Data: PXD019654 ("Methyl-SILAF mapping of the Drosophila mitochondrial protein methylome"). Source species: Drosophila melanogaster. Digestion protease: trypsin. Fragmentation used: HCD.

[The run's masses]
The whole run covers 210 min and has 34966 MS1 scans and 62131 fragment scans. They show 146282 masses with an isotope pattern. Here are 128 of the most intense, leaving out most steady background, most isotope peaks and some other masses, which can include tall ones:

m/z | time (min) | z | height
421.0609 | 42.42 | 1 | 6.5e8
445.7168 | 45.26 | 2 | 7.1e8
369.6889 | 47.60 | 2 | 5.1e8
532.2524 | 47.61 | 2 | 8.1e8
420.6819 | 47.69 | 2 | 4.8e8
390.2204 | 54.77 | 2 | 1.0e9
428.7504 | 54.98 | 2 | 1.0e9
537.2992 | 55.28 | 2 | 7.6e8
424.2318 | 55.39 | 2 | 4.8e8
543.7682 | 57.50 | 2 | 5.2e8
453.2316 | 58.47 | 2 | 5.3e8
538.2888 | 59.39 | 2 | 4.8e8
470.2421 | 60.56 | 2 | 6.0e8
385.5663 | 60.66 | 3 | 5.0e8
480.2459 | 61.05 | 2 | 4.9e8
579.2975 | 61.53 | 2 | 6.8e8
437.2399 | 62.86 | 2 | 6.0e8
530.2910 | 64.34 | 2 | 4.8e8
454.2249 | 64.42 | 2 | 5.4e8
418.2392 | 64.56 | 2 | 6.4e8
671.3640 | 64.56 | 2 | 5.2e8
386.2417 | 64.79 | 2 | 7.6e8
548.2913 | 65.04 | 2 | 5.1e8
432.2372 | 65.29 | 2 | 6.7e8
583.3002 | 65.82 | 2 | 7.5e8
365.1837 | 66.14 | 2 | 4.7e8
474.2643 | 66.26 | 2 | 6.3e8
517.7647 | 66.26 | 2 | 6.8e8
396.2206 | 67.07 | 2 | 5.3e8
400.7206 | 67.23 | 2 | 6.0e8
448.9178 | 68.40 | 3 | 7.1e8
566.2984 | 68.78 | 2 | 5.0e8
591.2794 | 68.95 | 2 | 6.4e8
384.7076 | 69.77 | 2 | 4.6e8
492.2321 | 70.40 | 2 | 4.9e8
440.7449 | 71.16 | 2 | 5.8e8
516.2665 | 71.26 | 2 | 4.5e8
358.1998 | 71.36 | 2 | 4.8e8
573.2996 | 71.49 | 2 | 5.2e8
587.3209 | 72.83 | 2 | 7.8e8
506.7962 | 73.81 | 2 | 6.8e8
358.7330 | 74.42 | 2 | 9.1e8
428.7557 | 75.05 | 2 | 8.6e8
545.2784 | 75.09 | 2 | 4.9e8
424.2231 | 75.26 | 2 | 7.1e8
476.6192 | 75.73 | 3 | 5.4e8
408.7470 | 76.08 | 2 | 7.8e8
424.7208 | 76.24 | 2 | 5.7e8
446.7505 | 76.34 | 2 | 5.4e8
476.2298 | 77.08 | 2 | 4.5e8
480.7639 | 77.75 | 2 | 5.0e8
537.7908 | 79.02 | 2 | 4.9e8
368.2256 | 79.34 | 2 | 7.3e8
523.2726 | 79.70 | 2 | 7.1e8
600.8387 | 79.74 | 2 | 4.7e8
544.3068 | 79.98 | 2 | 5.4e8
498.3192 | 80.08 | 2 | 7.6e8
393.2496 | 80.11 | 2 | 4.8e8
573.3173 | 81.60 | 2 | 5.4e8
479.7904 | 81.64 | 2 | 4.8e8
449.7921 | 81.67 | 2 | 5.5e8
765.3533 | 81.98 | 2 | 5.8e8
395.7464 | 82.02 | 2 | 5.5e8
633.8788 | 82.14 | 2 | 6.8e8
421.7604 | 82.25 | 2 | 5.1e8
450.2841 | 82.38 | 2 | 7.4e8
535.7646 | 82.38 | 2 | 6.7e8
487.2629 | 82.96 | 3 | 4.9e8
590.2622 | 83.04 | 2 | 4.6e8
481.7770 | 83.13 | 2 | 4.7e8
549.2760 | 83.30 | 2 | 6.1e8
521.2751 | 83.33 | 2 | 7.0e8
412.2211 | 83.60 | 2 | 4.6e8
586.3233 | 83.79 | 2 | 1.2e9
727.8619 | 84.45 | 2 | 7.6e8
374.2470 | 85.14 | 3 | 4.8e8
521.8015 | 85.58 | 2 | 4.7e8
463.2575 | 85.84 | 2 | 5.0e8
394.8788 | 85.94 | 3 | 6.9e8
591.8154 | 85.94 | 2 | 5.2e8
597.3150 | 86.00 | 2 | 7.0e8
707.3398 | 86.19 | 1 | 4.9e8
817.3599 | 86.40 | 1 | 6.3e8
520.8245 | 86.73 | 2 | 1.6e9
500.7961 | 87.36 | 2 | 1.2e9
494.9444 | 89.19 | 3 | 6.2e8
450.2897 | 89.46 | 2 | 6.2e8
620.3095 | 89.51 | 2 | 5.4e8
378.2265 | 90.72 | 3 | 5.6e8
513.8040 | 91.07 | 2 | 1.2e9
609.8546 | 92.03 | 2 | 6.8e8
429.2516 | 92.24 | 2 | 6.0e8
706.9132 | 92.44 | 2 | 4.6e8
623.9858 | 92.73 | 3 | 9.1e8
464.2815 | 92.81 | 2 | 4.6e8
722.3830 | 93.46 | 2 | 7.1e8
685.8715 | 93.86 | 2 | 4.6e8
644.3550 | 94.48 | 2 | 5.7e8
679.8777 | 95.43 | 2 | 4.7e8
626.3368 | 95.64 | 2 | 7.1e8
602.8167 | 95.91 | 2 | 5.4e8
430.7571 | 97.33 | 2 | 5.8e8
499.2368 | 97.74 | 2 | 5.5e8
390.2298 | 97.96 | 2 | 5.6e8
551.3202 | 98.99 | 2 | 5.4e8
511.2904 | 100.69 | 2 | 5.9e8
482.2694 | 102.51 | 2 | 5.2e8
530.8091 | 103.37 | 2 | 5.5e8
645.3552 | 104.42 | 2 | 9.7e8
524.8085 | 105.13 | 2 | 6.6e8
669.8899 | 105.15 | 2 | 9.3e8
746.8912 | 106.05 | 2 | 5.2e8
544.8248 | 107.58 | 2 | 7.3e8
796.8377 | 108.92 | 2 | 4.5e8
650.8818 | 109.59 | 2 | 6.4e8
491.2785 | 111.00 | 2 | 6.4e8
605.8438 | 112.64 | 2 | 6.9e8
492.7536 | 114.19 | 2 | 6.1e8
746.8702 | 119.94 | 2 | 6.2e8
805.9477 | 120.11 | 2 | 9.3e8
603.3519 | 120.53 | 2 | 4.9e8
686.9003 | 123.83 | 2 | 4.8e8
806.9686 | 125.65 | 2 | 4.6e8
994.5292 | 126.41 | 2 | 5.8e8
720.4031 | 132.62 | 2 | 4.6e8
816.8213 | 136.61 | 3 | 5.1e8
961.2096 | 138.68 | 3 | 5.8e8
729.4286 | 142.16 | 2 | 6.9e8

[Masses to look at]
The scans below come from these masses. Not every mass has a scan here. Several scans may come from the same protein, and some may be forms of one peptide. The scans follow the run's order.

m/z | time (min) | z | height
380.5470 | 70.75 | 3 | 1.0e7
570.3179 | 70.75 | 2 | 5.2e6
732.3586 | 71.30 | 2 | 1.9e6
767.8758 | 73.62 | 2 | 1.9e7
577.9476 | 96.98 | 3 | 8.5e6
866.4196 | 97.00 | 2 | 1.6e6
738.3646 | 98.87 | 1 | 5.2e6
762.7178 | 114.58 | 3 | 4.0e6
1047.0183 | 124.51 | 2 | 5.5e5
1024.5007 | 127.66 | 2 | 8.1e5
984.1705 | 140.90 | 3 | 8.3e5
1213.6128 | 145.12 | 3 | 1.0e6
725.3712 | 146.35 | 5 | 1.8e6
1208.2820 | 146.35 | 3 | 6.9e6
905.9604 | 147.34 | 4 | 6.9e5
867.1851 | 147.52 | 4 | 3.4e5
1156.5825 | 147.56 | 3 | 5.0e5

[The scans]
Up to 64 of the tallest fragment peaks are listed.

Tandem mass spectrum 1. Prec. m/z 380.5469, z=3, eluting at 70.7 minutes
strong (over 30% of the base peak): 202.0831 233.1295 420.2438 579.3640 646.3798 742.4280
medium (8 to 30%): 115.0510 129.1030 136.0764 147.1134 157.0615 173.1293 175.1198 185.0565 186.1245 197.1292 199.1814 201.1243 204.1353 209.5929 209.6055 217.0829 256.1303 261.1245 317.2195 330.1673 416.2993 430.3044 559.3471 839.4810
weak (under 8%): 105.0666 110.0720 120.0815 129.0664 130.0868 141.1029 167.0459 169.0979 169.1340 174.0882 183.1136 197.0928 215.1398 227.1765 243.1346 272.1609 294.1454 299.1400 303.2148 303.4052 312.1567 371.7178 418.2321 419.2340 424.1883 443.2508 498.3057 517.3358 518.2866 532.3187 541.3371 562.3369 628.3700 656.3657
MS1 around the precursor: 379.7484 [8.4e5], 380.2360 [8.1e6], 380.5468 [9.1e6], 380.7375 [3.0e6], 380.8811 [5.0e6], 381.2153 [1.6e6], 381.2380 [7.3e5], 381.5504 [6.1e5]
Peak labels:
175.1198: y1
303.2148: y2
416.2993: y3
579.3640: y4
742.4280: y5
371.7178: y5++
839.4810: y6
420.2438: y6++
202.0831: b2
562.3369: y4-NH3
518.2866: y8-NH3++
185.0565: b2-NH3
174.0882: a2
424.1883: int(PYY)
136.0764: imm Y
Peptide: SNVPYYLKR, secure, 99%

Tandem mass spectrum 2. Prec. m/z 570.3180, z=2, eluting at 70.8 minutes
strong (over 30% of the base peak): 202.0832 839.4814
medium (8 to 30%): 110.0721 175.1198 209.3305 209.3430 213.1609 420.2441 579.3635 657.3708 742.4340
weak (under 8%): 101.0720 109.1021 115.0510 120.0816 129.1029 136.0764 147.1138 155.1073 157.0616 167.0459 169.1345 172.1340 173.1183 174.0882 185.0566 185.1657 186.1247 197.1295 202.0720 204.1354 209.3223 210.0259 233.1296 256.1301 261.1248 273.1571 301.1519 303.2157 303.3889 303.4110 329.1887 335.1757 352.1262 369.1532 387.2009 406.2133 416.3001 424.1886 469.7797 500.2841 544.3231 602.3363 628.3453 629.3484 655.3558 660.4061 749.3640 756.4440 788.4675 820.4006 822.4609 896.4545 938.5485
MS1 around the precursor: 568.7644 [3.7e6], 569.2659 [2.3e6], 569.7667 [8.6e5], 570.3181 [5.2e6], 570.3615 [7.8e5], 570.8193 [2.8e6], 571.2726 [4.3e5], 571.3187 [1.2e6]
The same neutral mass as scan 1, in a different charge state and at about the same time. The peaks in common include that scan's b2, y1, y2, y3, y4, y5, y6 and y6++.
Peak labels:
175.1198: y1
303.2157: y2
416.3001: y3
579.3635: y4
742.4340: y5
839.4814: y6
420.2441: y6++
938.5485: y7
469.7797: y7++
202.0832: b2
301.1519: b3
822.4609: y6-NH3
185.0566: b2-NH3
174.0882: a2
273.1571: a3
169.1345: int(VP-CO)
197.1295: int(VP)
233.1296: int(PY-CO)
261.1248: int(PY)
424.1886: int(PYY)
136.0764: imm Y
Peptide: SNVPYYLKR, secure, 99%

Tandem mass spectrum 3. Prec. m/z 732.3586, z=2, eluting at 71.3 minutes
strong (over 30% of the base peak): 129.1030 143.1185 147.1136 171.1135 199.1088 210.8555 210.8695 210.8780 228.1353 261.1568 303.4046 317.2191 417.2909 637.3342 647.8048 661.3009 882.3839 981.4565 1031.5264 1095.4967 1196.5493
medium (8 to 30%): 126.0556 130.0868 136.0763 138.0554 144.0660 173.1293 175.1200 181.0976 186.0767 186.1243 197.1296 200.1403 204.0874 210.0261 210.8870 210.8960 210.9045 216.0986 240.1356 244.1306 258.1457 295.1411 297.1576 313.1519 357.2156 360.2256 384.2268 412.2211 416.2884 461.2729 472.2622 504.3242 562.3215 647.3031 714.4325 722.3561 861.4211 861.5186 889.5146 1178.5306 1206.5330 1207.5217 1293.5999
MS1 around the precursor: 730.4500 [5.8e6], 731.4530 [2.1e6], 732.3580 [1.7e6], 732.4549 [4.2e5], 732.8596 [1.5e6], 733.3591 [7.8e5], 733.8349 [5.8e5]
Peak labels:
147.1136: y1
261.1568: y2
360.2256: y3
461.2729: y4
562.3215: y5
722.3561: y6
882.3839: y7
981.4565: y8
1095.4967: y9
1196.5493: y10
1293.5999: y11
647.3031: y11++
171.1135: b2
129.1030: y1-H2O
130.0868: y1-NH3
244.1306: y2-NH3
1178.5306: y10-H2O
143.1185: a2
295.1411: int(PTN-H2O)
313.1519: int(PTN)
412.2211: int(PTNV)
647.8048: y11++ iso1
Peptide: GLPTNVC(+57.02)C(+57.02)TTVNK, secure, 99%

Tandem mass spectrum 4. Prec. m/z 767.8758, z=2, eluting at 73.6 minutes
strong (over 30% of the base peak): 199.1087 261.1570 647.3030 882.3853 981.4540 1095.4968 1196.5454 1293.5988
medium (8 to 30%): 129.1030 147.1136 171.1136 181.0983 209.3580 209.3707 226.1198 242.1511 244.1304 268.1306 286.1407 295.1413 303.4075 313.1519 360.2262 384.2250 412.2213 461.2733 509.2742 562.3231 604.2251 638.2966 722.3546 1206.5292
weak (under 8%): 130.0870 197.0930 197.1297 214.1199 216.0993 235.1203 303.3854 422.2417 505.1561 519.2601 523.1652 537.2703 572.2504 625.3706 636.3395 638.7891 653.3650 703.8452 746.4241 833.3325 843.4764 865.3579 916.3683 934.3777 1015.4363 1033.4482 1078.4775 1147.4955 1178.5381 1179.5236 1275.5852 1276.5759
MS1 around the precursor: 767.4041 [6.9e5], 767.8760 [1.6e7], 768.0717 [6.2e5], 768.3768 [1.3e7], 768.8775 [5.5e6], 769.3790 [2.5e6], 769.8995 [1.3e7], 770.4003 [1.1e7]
Relative to scan 3, this peptide measures about 71.03 Da heavier. Recurring here: scan 3's y5, y6, y7, y8, y9, y10, y11 and y11++. Shifted by that mass: that scan's b2 to 242.1511 (b3 here).
Peak labels:
147.1136: y1
261.1570: y2
360.2262: y3
461.2733: y4
562.3231: y5
722.3546: y6
882.3853: y7
981.4540: y8
1095.4968: y9
1196.5454: y10
1293.5988: y11
647.3030: y11++
703.8452: y12++
242.1511: b3
653.3650: b7
129.1030: y1-H2O
130.0870: y1-NH3
244.1304: y2-NH3
865.3579: y7-NH3
1078.4775: y9-NH3
1178.5381: y10-H2O
1179.5236: y10-NH3
1275.5852: y11-H2O
1276.5759: y11-NH3
638.2966: y11-H2O++
638.7891: y11-NH3++
422.2417: b5-H2O
537.2703: b6-NH3
636.3395: b7-NH3
625.3706: a7
171.1136: int(GL)
181.0983: int(PT-H2O)
199.1087: int(PT)
214.1199: int(NV)
216.0993: int(TN)
295.1413: int(PTN-H2O)
313.1519: int(PTN)
412.2213: int(PTNV)
523.1652: int(C(+57.02)C(+57.02)TT)
572.2504: int(PTNVC(+57.02))
Peptide: AGLPTNVC(+57.02)C(+57.02)TTVNK, secure, 99%

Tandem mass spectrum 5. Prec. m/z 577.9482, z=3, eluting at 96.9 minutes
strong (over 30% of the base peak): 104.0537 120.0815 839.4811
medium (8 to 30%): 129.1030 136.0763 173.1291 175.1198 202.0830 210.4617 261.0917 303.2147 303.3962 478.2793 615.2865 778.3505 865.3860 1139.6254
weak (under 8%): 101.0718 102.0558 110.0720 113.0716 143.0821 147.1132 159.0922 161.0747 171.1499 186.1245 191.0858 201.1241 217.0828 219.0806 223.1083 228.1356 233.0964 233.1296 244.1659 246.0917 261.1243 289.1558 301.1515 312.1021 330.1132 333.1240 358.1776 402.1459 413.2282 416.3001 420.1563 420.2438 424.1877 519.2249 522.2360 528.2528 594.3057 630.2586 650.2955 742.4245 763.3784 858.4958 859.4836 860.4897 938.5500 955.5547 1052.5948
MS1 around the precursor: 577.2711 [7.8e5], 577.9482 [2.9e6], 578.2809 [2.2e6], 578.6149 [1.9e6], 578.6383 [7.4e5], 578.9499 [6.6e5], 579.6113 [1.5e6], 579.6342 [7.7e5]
Against scan 2, the neutral mass is about 592.20 Da heavier. Recurring here: that scan's y1, y2, y3, y5, y6, y6++ and y7.
Peak labels:
175.1198: y1
303.2147: y2
416.3001: y3
742.4245: y5
839.4811: y6
420.2438: y6++
938.5500: y7
1052.5948: y8
1139.6254: y9
246.0917: b3
191.0858: int(SM-CO)
202.0830: int(SN)
217.0828: int(ES)
219.0806: int(SM)
233.0964: int(ME-CO)
233.1296: int(PY-CO)
261.0917: int(ME)
261.1243: int(PY)
301.1515: int(SNV)
333.1240: int(MSN)
420.1563: int(SMSN)
424.1877: int(PYY)
102.0558: imm E
104.0537: imm M
136.0763: imm Y
Peptide: GGMESMSNVPYYLKR, secure, 99%

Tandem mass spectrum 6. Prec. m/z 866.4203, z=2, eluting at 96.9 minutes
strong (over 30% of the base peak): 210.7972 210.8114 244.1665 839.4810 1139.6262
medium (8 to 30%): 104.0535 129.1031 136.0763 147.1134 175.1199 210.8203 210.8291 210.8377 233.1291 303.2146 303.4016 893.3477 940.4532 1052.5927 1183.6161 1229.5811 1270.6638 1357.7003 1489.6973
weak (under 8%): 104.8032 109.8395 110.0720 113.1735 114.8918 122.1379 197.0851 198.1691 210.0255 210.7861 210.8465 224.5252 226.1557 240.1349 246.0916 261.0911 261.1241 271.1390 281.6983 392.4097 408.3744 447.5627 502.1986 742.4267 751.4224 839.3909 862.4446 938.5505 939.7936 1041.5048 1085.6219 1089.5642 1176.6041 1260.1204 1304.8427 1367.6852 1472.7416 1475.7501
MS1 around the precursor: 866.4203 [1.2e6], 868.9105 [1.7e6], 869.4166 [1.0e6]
Same neutral mass as scan 5, at another charge and at about the same time. Shared peaks include scan 5's b3, y1, y2, y5, y6, y7, y8 and y9.
Peak labels:
175.1199: y1
303.2146: y2
742.4267: y5
839.4810: y6
938.5505: y7
1052.5927: y8
1139.6262: y9
1270.6638: y10
1357.7003: y11
246.0916: b3
893.3477: b9
104.0535: imm M
136.0763: imm Y
Peptide: GGMESMSNVPYYLKR, secure, 99%

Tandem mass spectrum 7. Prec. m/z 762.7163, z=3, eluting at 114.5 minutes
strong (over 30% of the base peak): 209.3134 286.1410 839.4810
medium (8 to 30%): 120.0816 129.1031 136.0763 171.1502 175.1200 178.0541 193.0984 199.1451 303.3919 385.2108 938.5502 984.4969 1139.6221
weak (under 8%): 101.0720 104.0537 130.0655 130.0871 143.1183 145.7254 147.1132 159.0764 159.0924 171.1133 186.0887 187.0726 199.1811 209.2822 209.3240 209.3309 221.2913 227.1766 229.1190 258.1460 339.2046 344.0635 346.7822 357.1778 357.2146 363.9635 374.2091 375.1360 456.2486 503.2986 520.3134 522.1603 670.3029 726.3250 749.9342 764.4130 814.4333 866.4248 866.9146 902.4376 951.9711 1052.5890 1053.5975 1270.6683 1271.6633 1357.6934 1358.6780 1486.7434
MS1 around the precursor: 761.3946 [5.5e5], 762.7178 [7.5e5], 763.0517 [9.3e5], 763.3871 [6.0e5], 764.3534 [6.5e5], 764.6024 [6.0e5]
Against scan 6, the neutral mass is about 554.30 Da heavier. Shared peaks include that scan's y1, y6, y7, y8, y9, y10 and y11.
Peak labels:
175.1200: y1
839.4810: y6
938.5502: y7
1052.5890: y8
1139.6221: y9
1270.6683: y10
1357.6934: y11
1486.7434: y12
866.4248: y15++
187.0726: b2
286.1410: b3
385.2108: b4
159.0764: a2
258.1460: a3
357.2146: a4
186.0887: int(AGG)
375.1360: int(GGME)
104.0537: imm M
136.0763: imm Y
1271.6633: y10 iso1
Peptide: ADVVVAGGMESMSNVPYYLKR, secure, 99%

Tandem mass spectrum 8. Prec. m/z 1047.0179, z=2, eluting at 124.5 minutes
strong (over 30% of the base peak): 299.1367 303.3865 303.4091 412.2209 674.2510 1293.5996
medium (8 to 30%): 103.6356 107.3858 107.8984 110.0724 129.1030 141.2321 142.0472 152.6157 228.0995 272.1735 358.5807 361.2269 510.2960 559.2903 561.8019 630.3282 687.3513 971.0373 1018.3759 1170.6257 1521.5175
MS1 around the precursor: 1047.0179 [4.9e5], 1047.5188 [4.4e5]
Peak labels:
1293.5996: y11
228.0995: b2
299.1367: b3
412.2209: b4
559.2903: b5
630.3282: b6
687.3513: b7
129.1030: y1-H2O
Peptide: (+27.99)-QAAIFAGLPTNVC(+57.02)C(+57.02)TTVNK, uncertain, 40% or something else, uncertain, 60%

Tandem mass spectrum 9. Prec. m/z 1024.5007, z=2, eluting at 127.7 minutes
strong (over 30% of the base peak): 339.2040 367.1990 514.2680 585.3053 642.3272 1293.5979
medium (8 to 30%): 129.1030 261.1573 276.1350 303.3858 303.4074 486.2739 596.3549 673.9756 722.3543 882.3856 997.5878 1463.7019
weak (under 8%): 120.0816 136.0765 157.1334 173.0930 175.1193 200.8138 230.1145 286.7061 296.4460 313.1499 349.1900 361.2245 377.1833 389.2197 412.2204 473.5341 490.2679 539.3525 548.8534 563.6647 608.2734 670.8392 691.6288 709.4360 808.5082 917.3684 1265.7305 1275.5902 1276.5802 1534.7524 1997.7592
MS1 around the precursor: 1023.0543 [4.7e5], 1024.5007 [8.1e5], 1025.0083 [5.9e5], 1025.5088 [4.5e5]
Relative to scan 4, the neutral mass is about 513.25 Da heavier. Recurring here: scan 4's y2, y6, y7 and y11.
Peak labels:
261.1573: y2
722.3543: y6
882.3856: y7
1293.5979: y11
1463.7019: y13
1534.7524: y14
367.1990: b4
514.2680: b5
585.3053: b6
642.3272: b7
129.1030: y1-H2O
1275.5902: y11-H2O
1276.5802: y11-NH3
349.1900: b4-H2O
339.2040: a4
486.2739: a5
276.1350: int(FAG)
313.1499: int(PTN)
389.2197: int(IFAG)
412.2204: int(PTNV)
120.0816: imm F
Peptide: (-17.03)-QAAIFAGLPTNVC(+57.02)C(+57.02)TTVNK, probable, 90%

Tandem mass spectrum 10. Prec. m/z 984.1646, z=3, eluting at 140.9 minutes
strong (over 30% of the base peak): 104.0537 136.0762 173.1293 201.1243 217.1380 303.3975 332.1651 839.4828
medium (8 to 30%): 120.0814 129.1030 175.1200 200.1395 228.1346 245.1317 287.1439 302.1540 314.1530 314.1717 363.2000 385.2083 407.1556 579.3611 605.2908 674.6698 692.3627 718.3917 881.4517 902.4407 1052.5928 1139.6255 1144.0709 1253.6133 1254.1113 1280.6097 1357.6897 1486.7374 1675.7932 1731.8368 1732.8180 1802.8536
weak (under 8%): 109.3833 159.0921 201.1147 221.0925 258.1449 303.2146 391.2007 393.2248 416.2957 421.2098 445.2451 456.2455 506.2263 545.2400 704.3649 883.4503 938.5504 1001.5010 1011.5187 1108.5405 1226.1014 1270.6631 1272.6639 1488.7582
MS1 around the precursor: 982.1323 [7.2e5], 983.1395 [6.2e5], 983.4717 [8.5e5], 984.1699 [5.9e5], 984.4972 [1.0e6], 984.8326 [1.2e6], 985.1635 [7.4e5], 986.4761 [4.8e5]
Compared with scan 7, this peptide measures about 664.34 Da heavier. The peaks in common include that scan's y1, y6, y7, y8, y9, y10, y11 and y12.
Peak labels:
175.1200: y1
303.2146: y2
416.2957: y3
579.3611: y4
839.4828: y6
938.5504: y7
1052.5928: y8
1139.6255: y9
1270.6631: y10
1357.6897: y11
1486.7374: y12
1731.8368: y15
1802.8536: y16
1253.6133: y23++
201.1243: b2
332.1651: b3
445.2451: b4
200.1395: y3-NH3++
363.2000: y5-NH3++
314.1530: b3-H2O
173.1293: a2
217.1380: int(LM-CO)
221.0925: int(GY)
228.1346: int(VAG)
245.1317: int(LM)
302.1540: int(MLG)
314.1717: int(DVV)
385.2083: int(ADVV)
407.1556: int(GYAD)
104.0537: imm M
136.0762: imm Y
1254.1113: y23++ iso1
Peptide: SLMLGYADVVVAGGMESMSNVPYYLKR, secure, 99%

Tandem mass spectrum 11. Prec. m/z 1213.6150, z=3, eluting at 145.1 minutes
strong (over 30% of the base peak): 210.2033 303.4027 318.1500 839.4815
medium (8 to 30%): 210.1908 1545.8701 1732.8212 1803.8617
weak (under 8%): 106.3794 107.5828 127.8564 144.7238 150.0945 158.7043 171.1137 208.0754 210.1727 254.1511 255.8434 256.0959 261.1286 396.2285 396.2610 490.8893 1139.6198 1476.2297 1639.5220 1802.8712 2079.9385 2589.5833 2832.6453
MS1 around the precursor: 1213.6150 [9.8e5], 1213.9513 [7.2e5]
Peak labels:
839.4815: y6
1139.6198: y9
1802.8712: y16
171.1137: b2
318.1500: b3
254.1511: b3-CH4SO
1803.8617: y16 iso1
Peptide: AVM(+15.99)LGAQSLMLGYADVVVAGGMESMSNVPYYLKR via the M+2 peak, uncertain, 50% or something else, uncertain, 50%

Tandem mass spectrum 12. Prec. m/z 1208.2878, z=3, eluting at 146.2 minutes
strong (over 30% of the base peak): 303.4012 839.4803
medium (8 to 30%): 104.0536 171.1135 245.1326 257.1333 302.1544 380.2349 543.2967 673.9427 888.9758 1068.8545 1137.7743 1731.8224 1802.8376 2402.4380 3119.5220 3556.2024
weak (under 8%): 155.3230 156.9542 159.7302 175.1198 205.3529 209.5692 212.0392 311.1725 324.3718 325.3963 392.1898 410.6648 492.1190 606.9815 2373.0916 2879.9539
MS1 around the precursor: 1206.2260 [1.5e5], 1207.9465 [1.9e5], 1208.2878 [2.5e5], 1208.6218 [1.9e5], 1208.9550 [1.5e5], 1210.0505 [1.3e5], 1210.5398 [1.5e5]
Peak labels:
175.1198: y1
839.4803: y6
1731.8224: y15
171.1135: b2
302.1544: b3
543.2967: b6
311.1725: int(NVP)
104.0536: imm M
Peptide: AVMLGAQSLMLGYADVVVAGGMESMSNVPYYLKR via the M+2 peak, uncertain, 60% or something else, uncertain, 40%

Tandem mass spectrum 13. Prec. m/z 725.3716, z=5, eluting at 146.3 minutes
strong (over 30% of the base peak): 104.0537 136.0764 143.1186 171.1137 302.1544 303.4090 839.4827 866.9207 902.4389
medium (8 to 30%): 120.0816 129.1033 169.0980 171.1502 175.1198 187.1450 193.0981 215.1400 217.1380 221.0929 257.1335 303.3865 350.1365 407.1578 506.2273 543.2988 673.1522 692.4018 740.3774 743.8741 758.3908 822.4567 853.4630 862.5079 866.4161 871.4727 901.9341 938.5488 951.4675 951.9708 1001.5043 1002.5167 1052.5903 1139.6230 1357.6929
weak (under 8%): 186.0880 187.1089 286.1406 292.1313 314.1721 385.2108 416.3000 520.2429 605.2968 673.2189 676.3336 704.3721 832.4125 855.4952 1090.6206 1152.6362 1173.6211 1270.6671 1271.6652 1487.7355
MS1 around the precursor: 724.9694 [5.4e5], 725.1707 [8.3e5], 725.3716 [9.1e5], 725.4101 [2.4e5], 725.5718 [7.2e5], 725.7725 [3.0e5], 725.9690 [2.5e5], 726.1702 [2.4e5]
Peak labels:
175.1198: y1
416.3000: y3
839.4827: y6
938.5488: y7
1052.5903: y8
1139.6230: y9
1270.6671: y10
1357.6929: y11
743.8741: y12++
866.4161: y15++
901.9341: y16++
951.4675: y17++
171.1137: b2
302.1544: b3
543.2988: b6
758.3908: b8
871.4727: b9
1002.5167: b10
822.4567: y6-NH3
740.3774: b8-H2O
853.4630: b9-H2O
143.1186: a2
186.0880: int(AGG)
193.0981: int(GY-CO)
221.0929: int(GY)
286.1406: int(ADV)
292.1313: int(GYA)
314.1721: int(DVV)
350.1365: int(YAD)
385.2108: int(ADVV)
407.1578: int(GYAD)
104.0537: imm M
136.0764: imm Y
866.9207: y15++ iso1
902.4389: y16++ iso1
951.9708: y17++ iso1
1271.6652: y10 iso1
Peptide: AVMLGAQSLMLGYADVVVAGGMESMSNVPYYLKR via the M+2 peak, secure, 99%

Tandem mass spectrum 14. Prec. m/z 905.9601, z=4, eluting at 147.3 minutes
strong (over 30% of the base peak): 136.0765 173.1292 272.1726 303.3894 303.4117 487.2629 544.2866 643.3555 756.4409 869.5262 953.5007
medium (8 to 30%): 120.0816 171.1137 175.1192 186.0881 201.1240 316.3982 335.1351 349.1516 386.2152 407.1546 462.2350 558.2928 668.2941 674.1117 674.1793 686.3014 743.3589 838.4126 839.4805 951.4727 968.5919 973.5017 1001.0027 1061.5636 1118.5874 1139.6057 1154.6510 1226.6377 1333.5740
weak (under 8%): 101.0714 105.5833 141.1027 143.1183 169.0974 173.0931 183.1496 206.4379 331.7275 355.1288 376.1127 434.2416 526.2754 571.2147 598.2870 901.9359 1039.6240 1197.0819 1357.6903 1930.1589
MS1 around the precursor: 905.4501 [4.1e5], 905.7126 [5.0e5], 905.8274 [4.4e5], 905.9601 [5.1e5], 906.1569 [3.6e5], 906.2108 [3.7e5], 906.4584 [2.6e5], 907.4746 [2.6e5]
Relative to scan 10, this peptide measures about 670.34 Da heavier. Shared peaks include that scan's y1, y6 and y11.
Peak labels:
175.1192: y1
839.4805: y6
1357.6903: y11
901.9359: y16++
951.4727: y17++
1001.0027: y18++
171.1137: b2
143.1183: a2
101.0714: imm Q
136.0765: imm Y
Peptide: AVMLGAQSLMLGYADVVVAGGMESMSNVPYYLKR, uncertain, 60% or something else, uncertain, 40%

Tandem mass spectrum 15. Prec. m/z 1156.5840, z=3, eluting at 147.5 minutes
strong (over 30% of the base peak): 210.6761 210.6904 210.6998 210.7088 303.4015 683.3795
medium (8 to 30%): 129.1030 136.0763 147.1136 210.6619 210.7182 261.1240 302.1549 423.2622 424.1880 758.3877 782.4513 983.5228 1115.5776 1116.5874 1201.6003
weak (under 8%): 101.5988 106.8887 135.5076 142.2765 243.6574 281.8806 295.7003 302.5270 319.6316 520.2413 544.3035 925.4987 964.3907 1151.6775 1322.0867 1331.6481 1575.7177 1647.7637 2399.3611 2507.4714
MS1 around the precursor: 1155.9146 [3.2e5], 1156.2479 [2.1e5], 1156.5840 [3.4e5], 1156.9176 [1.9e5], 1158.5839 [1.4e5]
Peak labels:
147.1136: y1
423.2622: y3
683.3795: y5
782.4513: y6
983.5228: y8
1201.6003: y10
1575.7177: y14
302.1549: b3
758.3877: b8
129.1030: y1-H2O
424.1880: int(PYY)
136.0763: imm Y
Peptide: AVMLGAQSLMLGYADVVVAGGMESMSNVPYYLK via the M+3 peak, probable, 90%

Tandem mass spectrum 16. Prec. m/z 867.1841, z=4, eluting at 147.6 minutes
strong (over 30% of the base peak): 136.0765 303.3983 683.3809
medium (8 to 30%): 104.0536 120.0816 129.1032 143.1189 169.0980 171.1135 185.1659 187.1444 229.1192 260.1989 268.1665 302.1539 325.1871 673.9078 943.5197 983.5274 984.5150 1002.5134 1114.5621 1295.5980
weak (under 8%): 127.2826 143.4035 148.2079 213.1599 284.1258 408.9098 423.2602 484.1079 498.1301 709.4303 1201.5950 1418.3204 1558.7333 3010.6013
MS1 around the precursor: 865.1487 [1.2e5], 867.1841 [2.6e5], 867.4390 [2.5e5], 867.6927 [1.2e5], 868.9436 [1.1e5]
Peak labels:
260.1989: y2
423.2602: y3
683.3809: y5
983.5274: y8
1114.5621: y9
1201.5950: y10
171.1135: b2
302.1539: b3
1002.5134: b10
129.1032: y1-H2O
984.5150: b10-H2O
143.1189: a2
104.0536: imm M
136.0765: imm Y
Peptide: AVMLGAQSLMLGYADVVVAGGMESMSNVPYYLK via the M+1 peak, probable, 90%

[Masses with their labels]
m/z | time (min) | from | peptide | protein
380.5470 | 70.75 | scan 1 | SNVPYYLKR | Acat1
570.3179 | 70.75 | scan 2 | SNVPYYLKR | Acat1
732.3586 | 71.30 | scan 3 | GLPTNVC(+57.02)C(+57.02)TTVNK | Acat1
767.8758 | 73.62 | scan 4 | AGLPTNVC(+57.02)C(+57.02)TTVNK | Acat1
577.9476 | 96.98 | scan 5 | GGMESMSNVPYYLKR | Acat1
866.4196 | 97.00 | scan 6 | GGMESMSNVPYYLKR | Acat1
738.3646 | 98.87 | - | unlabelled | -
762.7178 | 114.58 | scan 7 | ADVVVAGGMESMSNVPYYLKR | Acat1
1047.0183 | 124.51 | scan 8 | (+27.99)-QAAIFAGLPTNVC(+57.02)C(+57.02)TTVNK (only a guess) | Acat1, if the peptide is right
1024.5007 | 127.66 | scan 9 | (-17.03)-QAAIFAGLPTNVC(+57.02)C(+57.02)TTVNK | Acat1
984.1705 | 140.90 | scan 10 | SLMLGYADVVVAGGMESMSNVPYYLKR | Acat1
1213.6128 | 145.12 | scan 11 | AVM(+15.99)LGAQSLMLGYADVVVAGGMESMSNVPYYLKR via the M+2 peak (uncertain) | Acat1, if the peptide is right
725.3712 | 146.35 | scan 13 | AVMLGAQSLMLGYADVVVAGGMESMSNVPYYLKR via the M+2 peak | Acat1
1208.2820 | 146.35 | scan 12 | AVMLGAQSLMLGYADVVVAGGMESMSNVPYYLKR via the M+2 peak (uncertain) | Acat1, if the peptide is right
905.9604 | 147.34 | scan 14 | AVMLGAQSLMLGYADVVVAGGMESMSNVPYYLKR (uncertain) | Acat1, if the peptide is right
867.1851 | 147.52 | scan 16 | AVMLGAQSLMLGYADVVVAGGMESMSNVPYYLK via the M+1 peak | Acat1
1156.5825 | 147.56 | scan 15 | AVMLGAQSLMLGYADVVVAGGMESMSNVPYYLK via the M+3 peak | Acat1

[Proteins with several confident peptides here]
- Scans 1, 2, 3, 4, 5, 6, 7, 9, 10, 13, 15 and 16: 9 peptides of Acetyl-CoA acetyltransferase 1, isoform A (Acat1, Q9W3N9). These scans cover residues 89-107 and 115-148 of its 410 residues. Scans 8, 11, 12 and 14 may belong here too.